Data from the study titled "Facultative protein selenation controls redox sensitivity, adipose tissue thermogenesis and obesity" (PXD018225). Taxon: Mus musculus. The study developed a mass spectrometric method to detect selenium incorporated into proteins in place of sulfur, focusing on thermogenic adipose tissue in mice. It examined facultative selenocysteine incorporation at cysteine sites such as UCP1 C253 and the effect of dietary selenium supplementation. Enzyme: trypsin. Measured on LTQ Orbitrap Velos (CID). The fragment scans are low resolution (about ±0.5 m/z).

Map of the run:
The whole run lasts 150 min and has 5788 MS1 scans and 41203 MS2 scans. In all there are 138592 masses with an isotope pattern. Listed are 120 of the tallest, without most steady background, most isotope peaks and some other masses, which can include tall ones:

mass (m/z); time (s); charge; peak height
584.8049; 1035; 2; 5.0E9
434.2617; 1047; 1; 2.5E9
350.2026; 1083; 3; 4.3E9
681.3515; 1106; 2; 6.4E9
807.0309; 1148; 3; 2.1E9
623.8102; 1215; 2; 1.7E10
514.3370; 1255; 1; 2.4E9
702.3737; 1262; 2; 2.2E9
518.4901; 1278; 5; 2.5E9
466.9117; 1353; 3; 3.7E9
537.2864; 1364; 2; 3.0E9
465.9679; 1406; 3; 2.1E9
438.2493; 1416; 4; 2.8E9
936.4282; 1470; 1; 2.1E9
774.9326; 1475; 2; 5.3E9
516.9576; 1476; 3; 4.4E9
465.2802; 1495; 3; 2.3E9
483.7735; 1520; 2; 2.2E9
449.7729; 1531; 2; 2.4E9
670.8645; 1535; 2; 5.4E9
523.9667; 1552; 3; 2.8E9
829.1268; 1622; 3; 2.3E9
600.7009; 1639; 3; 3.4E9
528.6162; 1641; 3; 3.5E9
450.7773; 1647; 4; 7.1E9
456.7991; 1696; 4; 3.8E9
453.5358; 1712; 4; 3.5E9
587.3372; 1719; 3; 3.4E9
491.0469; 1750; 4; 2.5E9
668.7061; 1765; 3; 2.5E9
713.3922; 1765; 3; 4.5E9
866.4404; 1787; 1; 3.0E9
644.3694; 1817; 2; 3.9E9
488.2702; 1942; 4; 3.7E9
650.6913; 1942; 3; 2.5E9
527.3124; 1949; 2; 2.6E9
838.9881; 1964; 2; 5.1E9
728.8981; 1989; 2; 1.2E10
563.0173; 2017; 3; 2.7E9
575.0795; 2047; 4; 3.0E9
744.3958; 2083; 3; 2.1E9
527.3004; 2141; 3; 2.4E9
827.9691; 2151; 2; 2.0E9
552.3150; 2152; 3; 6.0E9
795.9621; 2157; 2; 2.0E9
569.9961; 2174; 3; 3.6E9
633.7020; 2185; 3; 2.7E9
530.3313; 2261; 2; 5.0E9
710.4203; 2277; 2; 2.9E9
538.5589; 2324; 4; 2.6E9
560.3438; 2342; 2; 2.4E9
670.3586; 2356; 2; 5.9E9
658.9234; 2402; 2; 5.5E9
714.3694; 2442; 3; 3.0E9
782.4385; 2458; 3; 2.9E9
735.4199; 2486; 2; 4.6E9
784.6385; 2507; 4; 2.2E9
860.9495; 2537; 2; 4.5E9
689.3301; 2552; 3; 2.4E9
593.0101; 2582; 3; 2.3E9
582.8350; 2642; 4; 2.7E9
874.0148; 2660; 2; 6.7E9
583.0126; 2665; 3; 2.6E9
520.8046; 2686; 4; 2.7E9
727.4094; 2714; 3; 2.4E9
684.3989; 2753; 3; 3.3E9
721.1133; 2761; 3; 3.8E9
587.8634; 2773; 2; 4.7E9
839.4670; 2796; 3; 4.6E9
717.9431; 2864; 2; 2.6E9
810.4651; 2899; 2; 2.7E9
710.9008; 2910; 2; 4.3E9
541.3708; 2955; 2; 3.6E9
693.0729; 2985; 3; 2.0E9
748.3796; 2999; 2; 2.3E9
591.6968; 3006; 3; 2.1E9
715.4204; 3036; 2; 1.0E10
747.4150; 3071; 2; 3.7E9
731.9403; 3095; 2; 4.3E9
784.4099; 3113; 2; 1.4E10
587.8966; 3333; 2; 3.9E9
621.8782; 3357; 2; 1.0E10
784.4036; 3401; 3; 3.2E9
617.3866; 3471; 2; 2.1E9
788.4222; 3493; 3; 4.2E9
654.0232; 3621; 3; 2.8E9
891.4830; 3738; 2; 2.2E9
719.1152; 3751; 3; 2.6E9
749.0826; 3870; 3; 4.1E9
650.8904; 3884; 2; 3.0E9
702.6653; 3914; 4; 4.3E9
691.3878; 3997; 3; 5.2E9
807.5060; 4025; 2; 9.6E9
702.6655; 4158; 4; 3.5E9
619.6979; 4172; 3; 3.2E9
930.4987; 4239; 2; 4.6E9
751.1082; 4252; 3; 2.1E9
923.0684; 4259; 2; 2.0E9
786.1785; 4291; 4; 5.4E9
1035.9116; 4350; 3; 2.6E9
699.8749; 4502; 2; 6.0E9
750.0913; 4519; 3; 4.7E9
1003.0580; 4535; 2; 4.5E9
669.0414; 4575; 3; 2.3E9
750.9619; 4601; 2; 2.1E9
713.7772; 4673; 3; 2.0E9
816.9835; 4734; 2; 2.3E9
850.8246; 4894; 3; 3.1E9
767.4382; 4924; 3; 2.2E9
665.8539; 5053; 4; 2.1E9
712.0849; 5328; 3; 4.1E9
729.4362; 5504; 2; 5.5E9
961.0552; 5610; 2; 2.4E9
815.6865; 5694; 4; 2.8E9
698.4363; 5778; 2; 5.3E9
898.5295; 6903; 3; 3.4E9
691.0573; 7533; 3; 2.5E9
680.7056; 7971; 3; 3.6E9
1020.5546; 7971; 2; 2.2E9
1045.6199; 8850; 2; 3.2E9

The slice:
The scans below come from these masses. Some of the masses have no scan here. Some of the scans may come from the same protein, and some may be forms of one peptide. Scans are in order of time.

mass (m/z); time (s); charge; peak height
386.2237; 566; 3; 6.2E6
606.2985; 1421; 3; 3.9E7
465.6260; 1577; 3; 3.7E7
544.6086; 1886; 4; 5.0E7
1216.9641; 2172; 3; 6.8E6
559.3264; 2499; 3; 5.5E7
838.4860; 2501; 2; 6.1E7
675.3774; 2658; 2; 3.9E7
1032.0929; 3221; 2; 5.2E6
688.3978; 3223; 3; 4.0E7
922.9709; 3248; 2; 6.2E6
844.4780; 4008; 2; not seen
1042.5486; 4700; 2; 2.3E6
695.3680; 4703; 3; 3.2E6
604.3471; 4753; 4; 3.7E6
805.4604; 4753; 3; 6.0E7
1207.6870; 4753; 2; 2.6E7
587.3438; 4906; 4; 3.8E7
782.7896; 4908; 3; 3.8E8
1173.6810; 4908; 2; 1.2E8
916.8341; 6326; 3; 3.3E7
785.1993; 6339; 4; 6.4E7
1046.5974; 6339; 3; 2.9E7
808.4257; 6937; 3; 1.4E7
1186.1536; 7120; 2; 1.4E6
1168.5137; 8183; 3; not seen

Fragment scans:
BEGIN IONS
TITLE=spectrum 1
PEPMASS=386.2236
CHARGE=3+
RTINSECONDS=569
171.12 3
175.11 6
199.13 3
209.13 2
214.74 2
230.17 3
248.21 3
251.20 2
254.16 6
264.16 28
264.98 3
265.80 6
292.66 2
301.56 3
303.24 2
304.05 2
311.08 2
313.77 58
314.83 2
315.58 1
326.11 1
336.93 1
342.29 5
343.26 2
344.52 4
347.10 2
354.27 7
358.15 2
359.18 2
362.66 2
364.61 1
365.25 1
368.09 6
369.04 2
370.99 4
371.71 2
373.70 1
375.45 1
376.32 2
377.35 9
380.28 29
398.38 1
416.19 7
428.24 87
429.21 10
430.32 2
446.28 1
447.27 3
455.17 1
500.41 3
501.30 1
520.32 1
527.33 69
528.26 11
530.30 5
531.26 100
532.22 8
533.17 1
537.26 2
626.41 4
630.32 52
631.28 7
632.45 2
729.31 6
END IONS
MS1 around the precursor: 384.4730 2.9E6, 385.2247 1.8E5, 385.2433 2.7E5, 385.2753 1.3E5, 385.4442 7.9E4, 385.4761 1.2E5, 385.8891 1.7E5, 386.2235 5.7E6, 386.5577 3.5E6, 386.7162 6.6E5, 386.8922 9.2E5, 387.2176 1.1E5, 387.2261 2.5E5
Matches:
1. (+229.16)-EGLPVEQR | toss-up, 45%
2. none of these | toss-up, 55%
Protein: Alpha-ketoglutarate-dependent dioxygenase FTO (Fto, Q8BGW1), if the peptide is right
Peak identities: 175.11 y1 +R; 303.24 y2 +Q; 531.26 y4 +VE; 416.19 b2 +(+229.16)-EG; 626.41 b4 +LP; 313.77 b4++; 428.24 b6++ +VE; 380.28 precursor-H2O+++; 532.22 y4 M+1

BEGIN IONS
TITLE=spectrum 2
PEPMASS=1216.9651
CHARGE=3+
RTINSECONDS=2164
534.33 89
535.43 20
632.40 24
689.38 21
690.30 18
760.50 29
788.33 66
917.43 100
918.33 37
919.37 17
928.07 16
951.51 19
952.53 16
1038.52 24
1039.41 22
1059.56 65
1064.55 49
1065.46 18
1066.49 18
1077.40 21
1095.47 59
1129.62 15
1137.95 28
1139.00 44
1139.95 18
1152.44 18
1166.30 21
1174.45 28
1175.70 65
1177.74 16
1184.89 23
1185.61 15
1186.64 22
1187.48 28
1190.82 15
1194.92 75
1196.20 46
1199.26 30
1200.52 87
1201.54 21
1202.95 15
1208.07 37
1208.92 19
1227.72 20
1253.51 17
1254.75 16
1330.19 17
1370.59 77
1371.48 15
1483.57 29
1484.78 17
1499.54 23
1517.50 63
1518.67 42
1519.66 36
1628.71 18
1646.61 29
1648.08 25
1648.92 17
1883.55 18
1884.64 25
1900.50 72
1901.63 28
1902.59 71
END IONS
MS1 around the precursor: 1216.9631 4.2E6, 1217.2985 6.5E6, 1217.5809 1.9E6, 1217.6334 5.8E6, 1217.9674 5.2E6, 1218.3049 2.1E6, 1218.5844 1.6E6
Matches: no reliable match

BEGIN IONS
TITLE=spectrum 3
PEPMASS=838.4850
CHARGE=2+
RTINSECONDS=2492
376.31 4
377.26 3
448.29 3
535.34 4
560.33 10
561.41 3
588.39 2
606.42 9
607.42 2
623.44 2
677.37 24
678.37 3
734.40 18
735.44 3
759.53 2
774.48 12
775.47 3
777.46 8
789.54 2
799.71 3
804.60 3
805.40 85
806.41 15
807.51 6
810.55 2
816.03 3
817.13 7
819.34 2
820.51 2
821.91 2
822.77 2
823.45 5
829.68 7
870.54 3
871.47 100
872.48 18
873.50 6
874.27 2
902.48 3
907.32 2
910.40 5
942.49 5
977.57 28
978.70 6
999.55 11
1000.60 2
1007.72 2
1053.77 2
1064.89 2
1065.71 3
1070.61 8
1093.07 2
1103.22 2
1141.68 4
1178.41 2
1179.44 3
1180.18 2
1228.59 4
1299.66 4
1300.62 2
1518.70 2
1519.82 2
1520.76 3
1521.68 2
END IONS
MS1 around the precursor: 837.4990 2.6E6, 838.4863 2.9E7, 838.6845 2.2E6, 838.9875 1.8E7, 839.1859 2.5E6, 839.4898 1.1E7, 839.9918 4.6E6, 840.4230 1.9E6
Matches:
1. (+229.16)-FASAAGAPPPGFK(+229.16) | near certain, 99%
Protein: Store-operated calcium entry-associated regulatory factor (Saraf, Q8R3Q0)
Peak identities: 376.31 y1 +K(+229.16); 774.48 y5; 871.47 y6 +P; 942.49 y7 +A; 1070.61 y9 +AG; 1141.68 y10 +A; 1228.59 y11 +S; 1299.66 y12 +A; 377.26 b1 +(+229.16)-F; 448.29 b2 +A; 535.34 b3 +S; 606.42 b4 +A; 734.40 b6 +AG; 805.40 b7 +A; 902.48 b8 +P; 588.39 b4-H2O; 777.46 a7; 677.37 y4 or b5; 999.55 y8 or b9; 607.42 b4 M+1; 735.44 b6 M+1; 775.47 y5 M+1; 806.41 b7 M+1; 872.48 y6 M+1

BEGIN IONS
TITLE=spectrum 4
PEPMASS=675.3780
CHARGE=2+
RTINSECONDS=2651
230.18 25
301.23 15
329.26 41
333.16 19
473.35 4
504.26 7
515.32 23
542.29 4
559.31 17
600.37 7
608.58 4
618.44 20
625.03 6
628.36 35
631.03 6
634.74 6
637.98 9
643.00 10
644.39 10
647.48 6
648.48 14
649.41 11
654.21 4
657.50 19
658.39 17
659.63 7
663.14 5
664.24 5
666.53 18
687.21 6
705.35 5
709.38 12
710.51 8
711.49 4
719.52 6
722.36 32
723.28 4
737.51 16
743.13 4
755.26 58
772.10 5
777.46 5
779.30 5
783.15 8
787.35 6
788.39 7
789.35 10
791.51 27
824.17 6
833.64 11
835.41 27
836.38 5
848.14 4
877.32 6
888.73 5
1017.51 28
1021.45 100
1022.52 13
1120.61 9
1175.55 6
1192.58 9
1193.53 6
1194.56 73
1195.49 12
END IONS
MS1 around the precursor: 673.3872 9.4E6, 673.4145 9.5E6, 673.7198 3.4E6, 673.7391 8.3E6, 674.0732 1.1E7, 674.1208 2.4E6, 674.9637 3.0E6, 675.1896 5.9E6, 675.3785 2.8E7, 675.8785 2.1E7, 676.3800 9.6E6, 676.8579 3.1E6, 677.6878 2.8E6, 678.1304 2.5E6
Matches:
1. (+229.16)-VWIYPEGTR | near certain, 99%
Protein: 1-acyl-sn-glycerol-3-phosphate acyltransferase beta (Agpat2, Q8K3K7)
Peak identities: 333.16 y3 +GTR; 559.31 y5 +PE; 722.36 y6 +Y; 835.41 y7 +I; 1021.45 y8 +W; 329.26 b1 +(+229.16)-V; 515.32 b2 +W; 628.36 b3 +I; 791.51 b4 +Y; 1017.51 b6 +PE; 1175.55 b8 +GT; 542.29 y5-NH3; 705.35 y6-NH3; 301.23 a1; 600.37 a3; 666.53 precursor-H2O++; 723.28 y6 M+1; 836.38 y7 M+1; 1022.52 y8 M+1

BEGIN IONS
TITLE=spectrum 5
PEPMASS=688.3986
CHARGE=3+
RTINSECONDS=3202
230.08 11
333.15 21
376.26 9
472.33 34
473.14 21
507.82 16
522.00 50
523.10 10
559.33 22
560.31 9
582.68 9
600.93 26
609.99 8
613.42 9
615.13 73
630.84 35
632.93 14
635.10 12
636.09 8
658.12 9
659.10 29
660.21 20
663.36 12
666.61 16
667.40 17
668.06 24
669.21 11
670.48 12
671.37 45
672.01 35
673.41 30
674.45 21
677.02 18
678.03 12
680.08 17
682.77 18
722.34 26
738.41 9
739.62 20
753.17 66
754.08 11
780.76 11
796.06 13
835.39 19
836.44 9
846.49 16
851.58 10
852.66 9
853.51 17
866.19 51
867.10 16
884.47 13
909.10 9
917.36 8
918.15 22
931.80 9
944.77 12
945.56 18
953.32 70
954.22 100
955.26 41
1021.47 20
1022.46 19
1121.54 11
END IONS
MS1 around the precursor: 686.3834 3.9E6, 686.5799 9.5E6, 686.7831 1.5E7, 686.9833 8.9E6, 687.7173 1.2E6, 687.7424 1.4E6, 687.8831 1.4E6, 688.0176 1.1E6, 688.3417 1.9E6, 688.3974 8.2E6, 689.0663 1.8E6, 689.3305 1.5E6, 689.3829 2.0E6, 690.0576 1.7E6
Against scan 4, the neutral mass is about 713.43 Da heavier. Shared peaks include scan 4's y3, y5, y6, y7 and y8.
Matches:
1. (+229.16)-ENLK(+229.16)VWIYPEGTR | near certain, 99%
Protein: 1-acyl-sn-glycerol-3-phosphate acyltransferase beta (Agpat2, Q8K3K7)
Peak identities: 333.15 y3 +GTR; 559.33 y5 +PE; 722.34 y6 +Y; 835.39 y7 +I; 1021.47 y8 +W; 739.62 y10++ +K(+229.16)V; 796.06 y11++ +L; 472.33 b4++; 522.00 b5++ +V; 615.13 b6++ +W; 671.37 b7++ +I; 753.17 b8++ +Y; 866.19 b10++ +PE; 560.31 y5 M+1; 836.44 y7 M+1

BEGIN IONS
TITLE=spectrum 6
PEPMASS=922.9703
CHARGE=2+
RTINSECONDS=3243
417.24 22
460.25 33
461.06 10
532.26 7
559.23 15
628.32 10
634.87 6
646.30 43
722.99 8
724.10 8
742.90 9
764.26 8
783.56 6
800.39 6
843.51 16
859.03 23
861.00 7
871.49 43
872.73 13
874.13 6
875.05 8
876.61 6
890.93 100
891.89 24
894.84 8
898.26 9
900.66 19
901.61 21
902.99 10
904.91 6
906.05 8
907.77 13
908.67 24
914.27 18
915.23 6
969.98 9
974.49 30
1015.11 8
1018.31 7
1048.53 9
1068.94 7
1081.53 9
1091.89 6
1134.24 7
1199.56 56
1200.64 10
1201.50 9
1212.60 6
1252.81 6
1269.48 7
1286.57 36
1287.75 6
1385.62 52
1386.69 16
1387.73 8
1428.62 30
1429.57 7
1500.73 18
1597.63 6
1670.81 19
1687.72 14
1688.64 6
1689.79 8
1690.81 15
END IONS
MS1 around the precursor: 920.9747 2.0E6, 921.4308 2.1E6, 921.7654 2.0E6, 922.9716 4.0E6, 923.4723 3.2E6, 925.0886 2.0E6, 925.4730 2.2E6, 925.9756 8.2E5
Matches:
1. (+229.16)-DDVSPQPLMTDLER | near certain, 99%
Protein: Vacuolar protein sorting 13D (Vps13d, B1ART2)
Peak identities: 417.24 y3 +LER; 532.26 y4 +D; 764.26 y6 +MT; 974.49 y8 +PL; 1199.56 y10 +PQ; 1286.57 y11 +S; 1385.62 y12 +V; 1500.73 y13 +D; 460.25 b2 +(+229.16)-DD; 559.23 b3 +V; 646.30 b4 +S; 871.49 b6 +PQ; 1081.53 b8 +PL; 1212.60 b9 +M; 1428.62 b11 +TD; 1670.81 b13 +LE; 634.87 y11-H2O++; 628.32 b4-H2O; 843.51 a6; 914.27 precursor-H2O++; 461.06 b2 M+1; 1200.64 y10 M+1; 1287.75 y11 M+1; 1386.69 y12 M+1; 1429.57 b11 M+1

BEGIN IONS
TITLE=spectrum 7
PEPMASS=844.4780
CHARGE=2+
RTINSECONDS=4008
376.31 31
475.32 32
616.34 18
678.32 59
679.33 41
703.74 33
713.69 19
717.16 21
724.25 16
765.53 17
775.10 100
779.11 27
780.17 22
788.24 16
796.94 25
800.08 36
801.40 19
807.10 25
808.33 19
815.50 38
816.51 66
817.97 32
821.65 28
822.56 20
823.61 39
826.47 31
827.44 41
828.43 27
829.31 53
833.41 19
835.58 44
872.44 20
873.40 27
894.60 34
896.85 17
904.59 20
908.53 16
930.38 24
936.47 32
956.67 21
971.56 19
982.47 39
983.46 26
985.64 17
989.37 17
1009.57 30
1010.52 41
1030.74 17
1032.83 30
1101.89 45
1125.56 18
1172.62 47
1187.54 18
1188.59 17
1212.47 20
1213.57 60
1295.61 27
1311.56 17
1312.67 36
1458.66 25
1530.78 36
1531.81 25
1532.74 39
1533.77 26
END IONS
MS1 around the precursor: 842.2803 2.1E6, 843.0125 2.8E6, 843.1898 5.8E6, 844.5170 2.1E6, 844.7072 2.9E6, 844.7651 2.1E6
Matches: unassigned

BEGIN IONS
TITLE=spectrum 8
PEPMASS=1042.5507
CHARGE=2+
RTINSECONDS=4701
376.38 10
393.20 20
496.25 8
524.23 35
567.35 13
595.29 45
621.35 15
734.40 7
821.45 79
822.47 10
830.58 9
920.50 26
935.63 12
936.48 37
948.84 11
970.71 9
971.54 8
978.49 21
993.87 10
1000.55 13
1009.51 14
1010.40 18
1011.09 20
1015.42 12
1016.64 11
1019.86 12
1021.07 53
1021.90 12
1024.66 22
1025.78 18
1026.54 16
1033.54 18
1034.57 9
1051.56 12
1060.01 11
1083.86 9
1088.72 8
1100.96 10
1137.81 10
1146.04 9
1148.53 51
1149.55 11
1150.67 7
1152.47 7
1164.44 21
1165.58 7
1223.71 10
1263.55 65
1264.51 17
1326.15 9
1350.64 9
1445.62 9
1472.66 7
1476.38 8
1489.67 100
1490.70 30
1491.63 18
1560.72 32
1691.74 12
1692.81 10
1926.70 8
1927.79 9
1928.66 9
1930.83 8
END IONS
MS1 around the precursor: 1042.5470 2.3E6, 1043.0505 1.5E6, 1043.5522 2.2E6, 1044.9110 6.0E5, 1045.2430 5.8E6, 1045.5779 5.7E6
Matches:
1. (+229.16)-YMAPEVLDDSINMK(+229.16) | near certain, 99%
Protein: TGF-beta receptor type-1 (Tgfbr1, Q64729)
Peak identities: 376.38 y1 +K(+229.16); 621.35 y3 +NM; 734.40 y4 +I; 821.45 y5 +S; 936.48 y6 +D; 1051.56 y7 +D; 1164.44 y8 +L; 1489.67 y11 +PEV; 1560.72 y12 +A; 393.20 b1 +(+229.16)-Y; 524.23 b2 +M; 595.29 b3 +A; 920.50 b6 +PEV; 1148.53 b8 +LD; 1350.64 b10 +DS; 1472.66 y11-NH3; 1445.62 b11-H2O; 496.25 a2; 567.35 a3; 1263.55 y9 or b9; 1691.74 y13 or b13-NH3; 822.47 y5 M+1; 1149.55 b8 M+1; 1165.58 y8 M+1; 1490.70 y11 M+1

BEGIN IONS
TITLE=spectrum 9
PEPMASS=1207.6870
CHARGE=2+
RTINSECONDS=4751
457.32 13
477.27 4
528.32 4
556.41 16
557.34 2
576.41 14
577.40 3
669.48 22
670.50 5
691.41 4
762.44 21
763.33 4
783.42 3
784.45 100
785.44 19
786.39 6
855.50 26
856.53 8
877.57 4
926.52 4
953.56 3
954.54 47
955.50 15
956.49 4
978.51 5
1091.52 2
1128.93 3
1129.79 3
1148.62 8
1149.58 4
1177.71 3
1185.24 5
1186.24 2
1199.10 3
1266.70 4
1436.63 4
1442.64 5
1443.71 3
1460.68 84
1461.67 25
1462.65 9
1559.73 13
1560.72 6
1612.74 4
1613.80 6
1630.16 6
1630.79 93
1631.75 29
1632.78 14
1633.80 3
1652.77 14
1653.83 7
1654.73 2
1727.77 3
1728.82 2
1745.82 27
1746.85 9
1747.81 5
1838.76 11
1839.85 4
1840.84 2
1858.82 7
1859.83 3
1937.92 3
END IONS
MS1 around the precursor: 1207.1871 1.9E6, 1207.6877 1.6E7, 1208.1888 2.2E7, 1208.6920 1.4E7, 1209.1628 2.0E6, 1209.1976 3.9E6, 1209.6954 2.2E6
Matches:
1. (+229.16)-VQVLDAVPTNGLTDADVTK(+229.16) | near certain, 99%
Protein: 1-acyl-sn-glycerol-3-phosphate acyltransferase beta (Agpat2, Q8K3K7)
Peak identities: 477.27 y2 +TK(+229.16); 576.41 y3 +V; 691.41 y4 +D; 762.44 y5 +A; 877.57 y6 +D; 978.51 y7 +T; 1091.52 y8 +L; 1148.62 y9 +G; 1460.68 y12 +PTN; 1559.73 y13 +V; 1630.79 y14 +A; 1745.82 y15 +D; 1858.82 y16 +L; 457.32 b2 +(+229.16)-VQ; 556.41 b3 +V; 669.48 b4 +L; 784.45 b5 +D; 855.50 b6 +A; 954.54 b7 +V; 1266.70 b10 +PTN; 1436.63 b12 +GL; 1652.77 b14 +TD; 1838.76 b16 +AD; 1937.92 b17 +V; 1442.64 y12-H2O; 1612.74 y14-H2O; 1613.80 y14-NH3; 1727.77 y15-H2O; 528.32 a3; 926.52 a7; 557.34 b3 M+1; 577.40 y3 M+1; 670.50 b4 M+1; 763.33 y5 M+1; 785.44 b5 M+1; 856.53 b6 M+1; 955.50 b7 M+1; 1149.58 y9 M+1; 1461.67 y12 M+1; 1560.72 y13 M+1; 1631.75 y14 M+1; 1653.83 b14 M+1; 1746.85 y15 M+1; 1839.85 b16 M+1; 1859.83 y16 M+1

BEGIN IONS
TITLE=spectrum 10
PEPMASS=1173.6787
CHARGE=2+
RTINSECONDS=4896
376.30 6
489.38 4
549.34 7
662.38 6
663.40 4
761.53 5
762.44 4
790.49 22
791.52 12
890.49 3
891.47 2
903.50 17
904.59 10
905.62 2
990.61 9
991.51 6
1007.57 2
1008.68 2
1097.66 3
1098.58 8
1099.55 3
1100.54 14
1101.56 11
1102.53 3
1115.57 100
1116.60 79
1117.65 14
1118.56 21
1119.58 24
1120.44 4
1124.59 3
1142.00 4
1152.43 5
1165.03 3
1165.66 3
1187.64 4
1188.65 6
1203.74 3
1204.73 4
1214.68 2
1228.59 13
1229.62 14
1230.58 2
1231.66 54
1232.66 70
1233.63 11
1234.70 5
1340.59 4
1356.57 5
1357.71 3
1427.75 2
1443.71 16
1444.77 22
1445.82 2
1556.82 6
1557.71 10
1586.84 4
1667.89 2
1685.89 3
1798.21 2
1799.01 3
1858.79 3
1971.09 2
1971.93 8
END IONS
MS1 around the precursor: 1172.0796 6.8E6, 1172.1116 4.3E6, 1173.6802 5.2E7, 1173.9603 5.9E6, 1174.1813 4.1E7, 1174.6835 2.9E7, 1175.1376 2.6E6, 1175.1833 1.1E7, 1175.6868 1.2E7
Matches:
1. (+229.16)-ATFLQISQIPQENSAIK(+229.16) | near certain, 99%
Protein: 1-acyl-sn-glycerol-3-phosphate acyltransferase beta (Agpat2, Q8K3K7)
Peak identities: 376.30 y1 +K(+229.16); 489.38 y2 +I; 761.53 y5 +NSA; 890.49 y6 +E; 1115.57 y8 +PQ; 1228.59 y9 +I; 1356.57 y10 +Q; 1443.71 y11 +S; 1556.82 y12 +I; 549.34 b3 +(+229.16)-ATF; 662.38 b4 +L; 790.49 b5 +Q; 903.50 b6 +I; 990.61 b7 +S; 1118.56 b8 +Q; 1231.66 b9 +I; 1971.09 b16; 1097.66 y8-H2O; 1098.58 y8-NH3; 1667.89 y13-NH3; 1100.54 b8-H2O; 1214.68 b9-NH3; 1203.74 a9; 791.52 b5 M+1; 904.59 b6 M+1; 991.51 b7 M+1; 1099.55 y8-NH3 M+1; 1116.60 y8 M+1; 1357.71 y10 M+1

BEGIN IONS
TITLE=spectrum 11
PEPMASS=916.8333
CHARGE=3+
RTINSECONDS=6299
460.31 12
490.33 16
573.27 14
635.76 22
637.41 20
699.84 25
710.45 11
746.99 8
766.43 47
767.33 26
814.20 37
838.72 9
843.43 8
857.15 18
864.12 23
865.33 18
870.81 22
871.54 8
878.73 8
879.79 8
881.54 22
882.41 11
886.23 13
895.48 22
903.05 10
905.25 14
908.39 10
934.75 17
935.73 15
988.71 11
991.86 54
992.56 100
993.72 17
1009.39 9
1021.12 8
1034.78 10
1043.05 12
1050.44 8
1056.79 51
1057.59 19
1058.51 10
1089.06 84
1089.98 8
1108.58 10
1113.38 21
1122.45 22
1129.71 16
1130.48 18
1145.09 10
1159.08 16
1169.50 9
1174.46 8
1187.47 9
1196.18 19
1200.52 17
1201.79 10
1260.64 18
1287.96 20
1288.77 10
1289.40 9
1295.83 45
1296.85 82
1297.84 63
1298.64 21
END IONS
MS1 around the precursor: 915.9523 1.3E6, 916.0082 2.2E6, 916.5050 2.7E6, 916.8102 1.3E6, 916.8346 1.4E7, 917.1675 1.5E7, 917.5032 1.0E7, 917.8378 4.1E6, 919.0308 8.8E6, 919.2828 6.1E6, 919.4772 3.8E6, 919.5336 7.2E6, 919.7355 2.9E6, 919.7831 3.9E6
Matches:
1. (+229.16)-ETIPK(+229.16)LEEC(+125.05)IQDEFGGK(+229.16) | near certain, 99%
Protein: Regulator of microtubule dynamics protein 2 (Rmdn2, Q8BSE0)
Peak identities: 490.33 y3 +GGK(+229.16); 637.41 y4 +F; 766.43 y5 +E; 881.54 y6 +D; 1009.39 y7 +Q; 1089.06 y14++; 1145.09 y15++ +I; 460.31 b2 +(+229.16)-ET; 573.27 b3 +I; 699.84 b8++; 814.20 b9++ +C(+125.05); 870.81 b10++ +I; 934.75 b11++ +Q; 991.86 b12++ +D; 1056.79 b13++ +E; 1130.48 b14++ +F; 1159.08 b15++ +G; 767.33 y5 M+1; 882.41 y6 M+1

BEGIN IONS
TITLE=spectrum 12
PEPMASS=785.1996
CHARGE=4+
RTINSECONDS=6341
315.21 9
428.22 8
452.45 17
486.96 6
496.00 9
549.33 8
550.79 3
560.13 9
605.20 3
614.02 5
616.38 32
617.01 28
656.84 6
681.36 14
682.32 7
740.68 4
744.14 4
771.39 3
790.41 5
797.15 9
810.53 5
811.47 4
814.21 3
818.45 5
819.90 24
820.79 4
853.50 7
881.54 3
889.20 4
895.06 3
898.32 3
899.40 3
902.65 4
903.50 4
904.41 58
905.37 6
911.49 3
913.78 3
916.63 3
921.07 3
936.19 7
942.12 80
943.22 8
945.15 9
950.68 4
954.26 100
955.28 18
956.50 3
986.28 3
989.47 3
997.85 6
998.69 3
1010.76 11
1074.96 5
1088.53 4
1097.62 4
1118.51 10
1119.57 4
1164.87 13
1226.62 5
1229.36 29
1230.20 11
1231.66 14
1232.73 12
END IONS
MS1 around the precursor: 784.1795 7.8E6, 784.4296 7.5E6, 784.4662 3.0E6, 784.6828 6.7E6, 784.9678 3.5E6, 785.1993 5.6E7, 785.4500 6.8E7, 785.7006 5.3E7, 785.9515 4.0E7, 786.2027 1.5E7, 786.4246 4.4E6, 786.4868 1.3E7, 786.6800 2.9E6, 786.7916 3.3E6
Against scan 10, the neutral mass is about 791.43 Da heavier. The peaks in common include that scan's b3, b5, b6 and b9.
Matches:
1. (+229.16)-ATFLQISQIPQENSAIK(+229.16)EPGVLPAQ | very likely, 90%
Protein: 1-acyl-sn-glycerol-3-phosphate acyltransferase beta (Agpat2, Q8K3K7)
Peak identities: 315.21 y3 +PAQ; 428.22 y4 +L; 681.36 y7 +PGV; 810.53 y8 +E; 954.26 y16++; 1010.76 y17++ +I; 549.33 b3 +(+229.16)-ATF; 790.41 b5 +LQ; 903.50 b6 +I; 452.45 b6++; 496.00 b7++ +S; 1231.66 b9 +QI; 616.38 b9++; 1164.87 b17++; 1229.36 b18++ +E; 945.15 y16-H2O++; 1118.51 b8 or y19++; 682.32 y7 M+1; 1232.73 b9 M+1

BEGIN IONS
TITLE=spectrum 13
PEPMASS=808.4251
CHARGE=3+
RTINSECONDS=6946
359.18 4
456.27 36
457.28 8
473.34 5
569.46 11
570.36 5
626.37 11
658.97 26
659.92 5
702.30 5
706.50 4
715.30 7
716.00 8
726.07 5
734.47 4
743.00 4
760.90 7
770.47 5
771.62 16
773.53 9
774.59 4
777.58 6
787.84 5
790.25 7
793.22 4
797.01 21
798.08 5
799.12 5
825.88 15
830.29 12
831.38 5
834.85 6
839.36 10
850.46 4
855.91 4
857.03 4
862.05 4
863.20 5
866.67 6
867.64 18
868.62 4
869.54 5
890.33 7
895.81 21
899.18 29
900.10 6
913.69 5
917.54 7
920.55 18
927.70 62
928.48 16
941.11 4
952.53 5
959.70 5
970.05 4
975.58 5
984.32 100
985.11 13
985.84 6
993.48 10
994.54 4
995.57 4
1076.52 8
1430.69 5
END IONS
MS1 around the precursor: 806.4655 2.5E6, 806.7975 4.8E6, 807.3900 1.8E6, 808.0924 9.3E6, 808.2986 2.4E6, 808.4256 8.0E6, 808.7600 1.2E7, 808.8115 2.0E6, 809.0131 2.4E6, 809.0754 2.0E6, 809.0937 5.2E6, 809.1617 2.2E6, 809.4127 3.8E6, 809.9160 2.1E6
Matches:
1. (+229.16)-EPFVLEENEIYGFGLPSPR via the M+1 peak | very likely, 85%
2. none of these | long shot, 15%
Protein: Vacuolar protein sorting 13D (Vps13d, B1ART2)
Peak identities: 569.46 y5; 626.37 y6 +G; 773.53 y7 +F; 830.29 y8 +G; 993.48 y9 +Y; 702.30 b4; 658.97 b9++; 797.01 b11++ +IY; 825.88 b12++ +G; 899.18 b13++ +F; 927.70 b14++ +G; 706.50 b10-H2O++; 456.27 y4 or b2; 984.32 y17++ or b15++; 570.36 y5 M+1; 774.59 y7 M+1; 831.38 y8 M+1; 994.54 y9 M+1

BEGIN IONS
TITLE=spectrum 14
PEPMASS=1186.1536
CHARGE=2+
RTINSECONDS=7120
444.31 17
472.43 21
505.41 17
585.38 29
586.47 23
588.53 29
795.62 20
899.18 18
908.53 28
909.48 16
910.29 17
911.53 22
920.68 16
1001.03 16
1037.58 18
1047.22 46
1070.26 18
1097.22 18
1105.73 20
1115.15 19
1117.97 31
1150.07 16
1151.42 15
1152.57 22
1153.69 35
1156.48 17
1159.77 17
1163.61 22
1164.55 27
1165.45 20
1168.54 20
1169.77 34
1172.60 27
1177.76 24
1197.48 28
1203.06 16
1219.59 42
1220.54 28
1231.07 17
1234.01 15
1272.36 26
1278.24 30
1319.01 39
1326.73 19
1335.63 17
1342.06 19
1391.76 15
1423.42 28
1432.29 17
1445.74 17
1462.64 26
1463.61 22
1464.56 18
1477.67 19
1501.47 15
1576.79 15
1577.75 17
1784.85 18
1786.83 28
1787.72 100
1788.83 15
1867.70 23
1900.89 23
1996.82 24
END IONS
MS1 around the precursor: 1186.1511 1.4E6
Matches:
1. (+229.16)-EILPLIEDSSNC(+125.05)DIVK(+229.16) | near certain, 99%
Protein: Palmitoyltransferase ZDHHC13 (Zdhhc13, Q9CWU2)
Peak identities: 588.53 y3 +IVK(+229.16); 1219.59 y8; 1576.79 y11 +IED; 1786.83 y13 +PL; 585.38 b3 +(+229.16)-EIL; 795.62 b5 +PL; 908.53 b6 +I; 1037.58 b7 +E; 1152.57 b8 +D; 1326.73 b10 +SS; 444.31 a2; 909.48 b6 M+1; 1220.54 y8 M+1; 1577.75 y11 M+1

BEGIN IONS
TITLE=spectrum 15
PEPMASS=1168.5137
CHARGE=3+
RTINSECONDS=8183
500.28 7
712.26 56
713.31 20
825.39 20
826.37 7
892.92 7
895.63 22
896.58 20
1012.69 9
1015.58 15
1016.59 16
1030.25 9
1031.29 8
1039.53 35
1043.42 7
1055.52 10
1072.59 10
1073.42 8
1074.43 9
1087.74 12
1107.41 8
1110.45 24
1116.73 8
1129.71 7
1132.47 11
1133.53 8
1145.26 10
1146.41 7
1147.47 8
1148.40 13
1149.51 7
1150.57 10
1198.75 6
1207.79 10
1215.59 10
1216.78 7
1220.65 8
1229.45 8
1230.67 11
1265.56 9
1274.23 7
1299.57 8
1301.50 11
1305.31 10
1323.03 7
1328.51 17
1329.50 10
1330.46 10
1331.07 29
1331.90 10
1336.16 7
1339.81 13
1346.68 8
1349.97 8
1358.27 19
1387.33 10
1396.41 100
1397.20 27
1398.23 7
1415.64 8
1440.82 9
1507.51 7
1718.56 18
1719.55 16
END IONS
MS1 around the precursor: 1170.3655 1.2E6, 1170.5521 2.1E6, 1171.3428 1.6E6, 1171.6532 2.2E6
Matches: no confident match

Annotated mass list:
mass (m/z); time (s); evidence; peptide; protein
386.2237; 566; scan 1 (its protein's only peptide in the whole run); (+229.16)-EGLPVEQR (only a guess); Fto, if the peptide is right (rests on one peptide)
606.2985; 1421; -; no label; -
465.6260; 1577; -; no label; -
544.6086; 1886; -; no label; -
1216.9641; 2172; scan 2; no label; -
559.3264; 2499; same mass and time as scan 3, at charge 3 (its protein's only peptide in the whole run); (+229.16)-FASAAGAPPPGFK(+229.16); Saraf (rests on one peptide)
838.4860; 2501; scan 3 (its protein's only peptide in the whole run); (+229.16)-FASAAGAPPPGFK(+229.16); Saraf (rests on one peptide)
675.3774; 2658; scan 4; (+229.16)-VWIYPEGTR; Agpat2
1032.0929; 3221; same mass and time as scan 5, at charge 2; (+229.16)-ENLK(+229.16)VWIYPEGTR; Agpat2
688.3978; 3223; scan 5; (+229.16)-ENLK(+229.16)VWIYPEGTR; Agpat2
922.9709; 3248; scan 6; (+229.16)-DDVSPQPLMTDLER; Vps13d
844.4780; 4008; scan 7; no label; -
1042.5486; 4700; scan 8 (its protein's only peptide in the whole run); (+229.16)-YMAPEVLDDSINMK(+229.16); Tgfbr1 (rests on one peptide)
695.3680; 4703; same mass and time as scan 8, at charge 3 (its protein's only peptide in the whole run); (+229.16)-YMAPEVLDDSINMK(+229.16); Tgfbr1 (rests on one peptide)
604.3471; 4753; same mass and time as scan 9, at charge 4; (+229.16)-VQVLDAVPTNGLTDADVTK(+229.16); Agpat2
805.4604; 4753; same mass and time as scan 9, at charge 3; (+229.16)-VQVLDAVPTNGLTDADVTK(+229.16); Agpat2
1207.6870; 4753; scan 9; (+229.16)-VQVLDAVPTNGLTDADVTK(+229.16); Agpat2
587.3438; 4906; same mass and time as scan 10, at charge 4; (+229.16)-ATFLQISQIPQENSAIK(+229.16); Agpat2
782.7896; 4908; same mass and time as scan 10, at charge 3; (+229.16)-ATFLQISQIPQENSAIK(+229.16); Agpat2
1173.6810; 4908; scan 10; (+229.16)-ATFLQISQIPQENSAIK(+229.16); Agpat2
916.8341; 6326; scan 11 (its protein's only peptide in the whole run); (+229.16)-ETIPK(+229.16)LEEC(+125.05)IQDEFGGK(+229.16); Rmdn2 (rests on one peptide)
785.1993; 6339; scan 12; (+229.16)-ATFLQISQIPQENSAIK(+229.16)EPGVLPAQ; Agpat2
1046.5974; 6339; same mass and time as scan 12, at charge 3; (+229.16)-ATFLQISQIPQENSAIK(+229.16)EPGVLPAQ; Agpat2
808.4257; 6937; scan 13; (+229.16)-EPFVLEENEIYGFGLPSPR via the M+1 peak; Vps13d
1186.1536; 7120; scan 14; (+229.16)-EILPLIEDSSNC(+125.05)DIVK(+229.16); Zdhhc13
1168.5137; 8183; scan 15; no label; -

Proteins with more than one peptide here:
- Scans 4, 5, 9, 10 and 12: 5 peptides of 1-acyl-sn-glycerol-3-phosphate acyltransferase beta (Agpat2, Q8K3K7). These scans cover residues 163-175, 225-243 and 254-278 of its 278 residues.
- Scans 6 and 13: 2 peptides of Vacuolar protein sorting 13D (Vps13d, B1ART2). These scans cover residues 1136-1149 and 1352-1370 of its 4390 residues.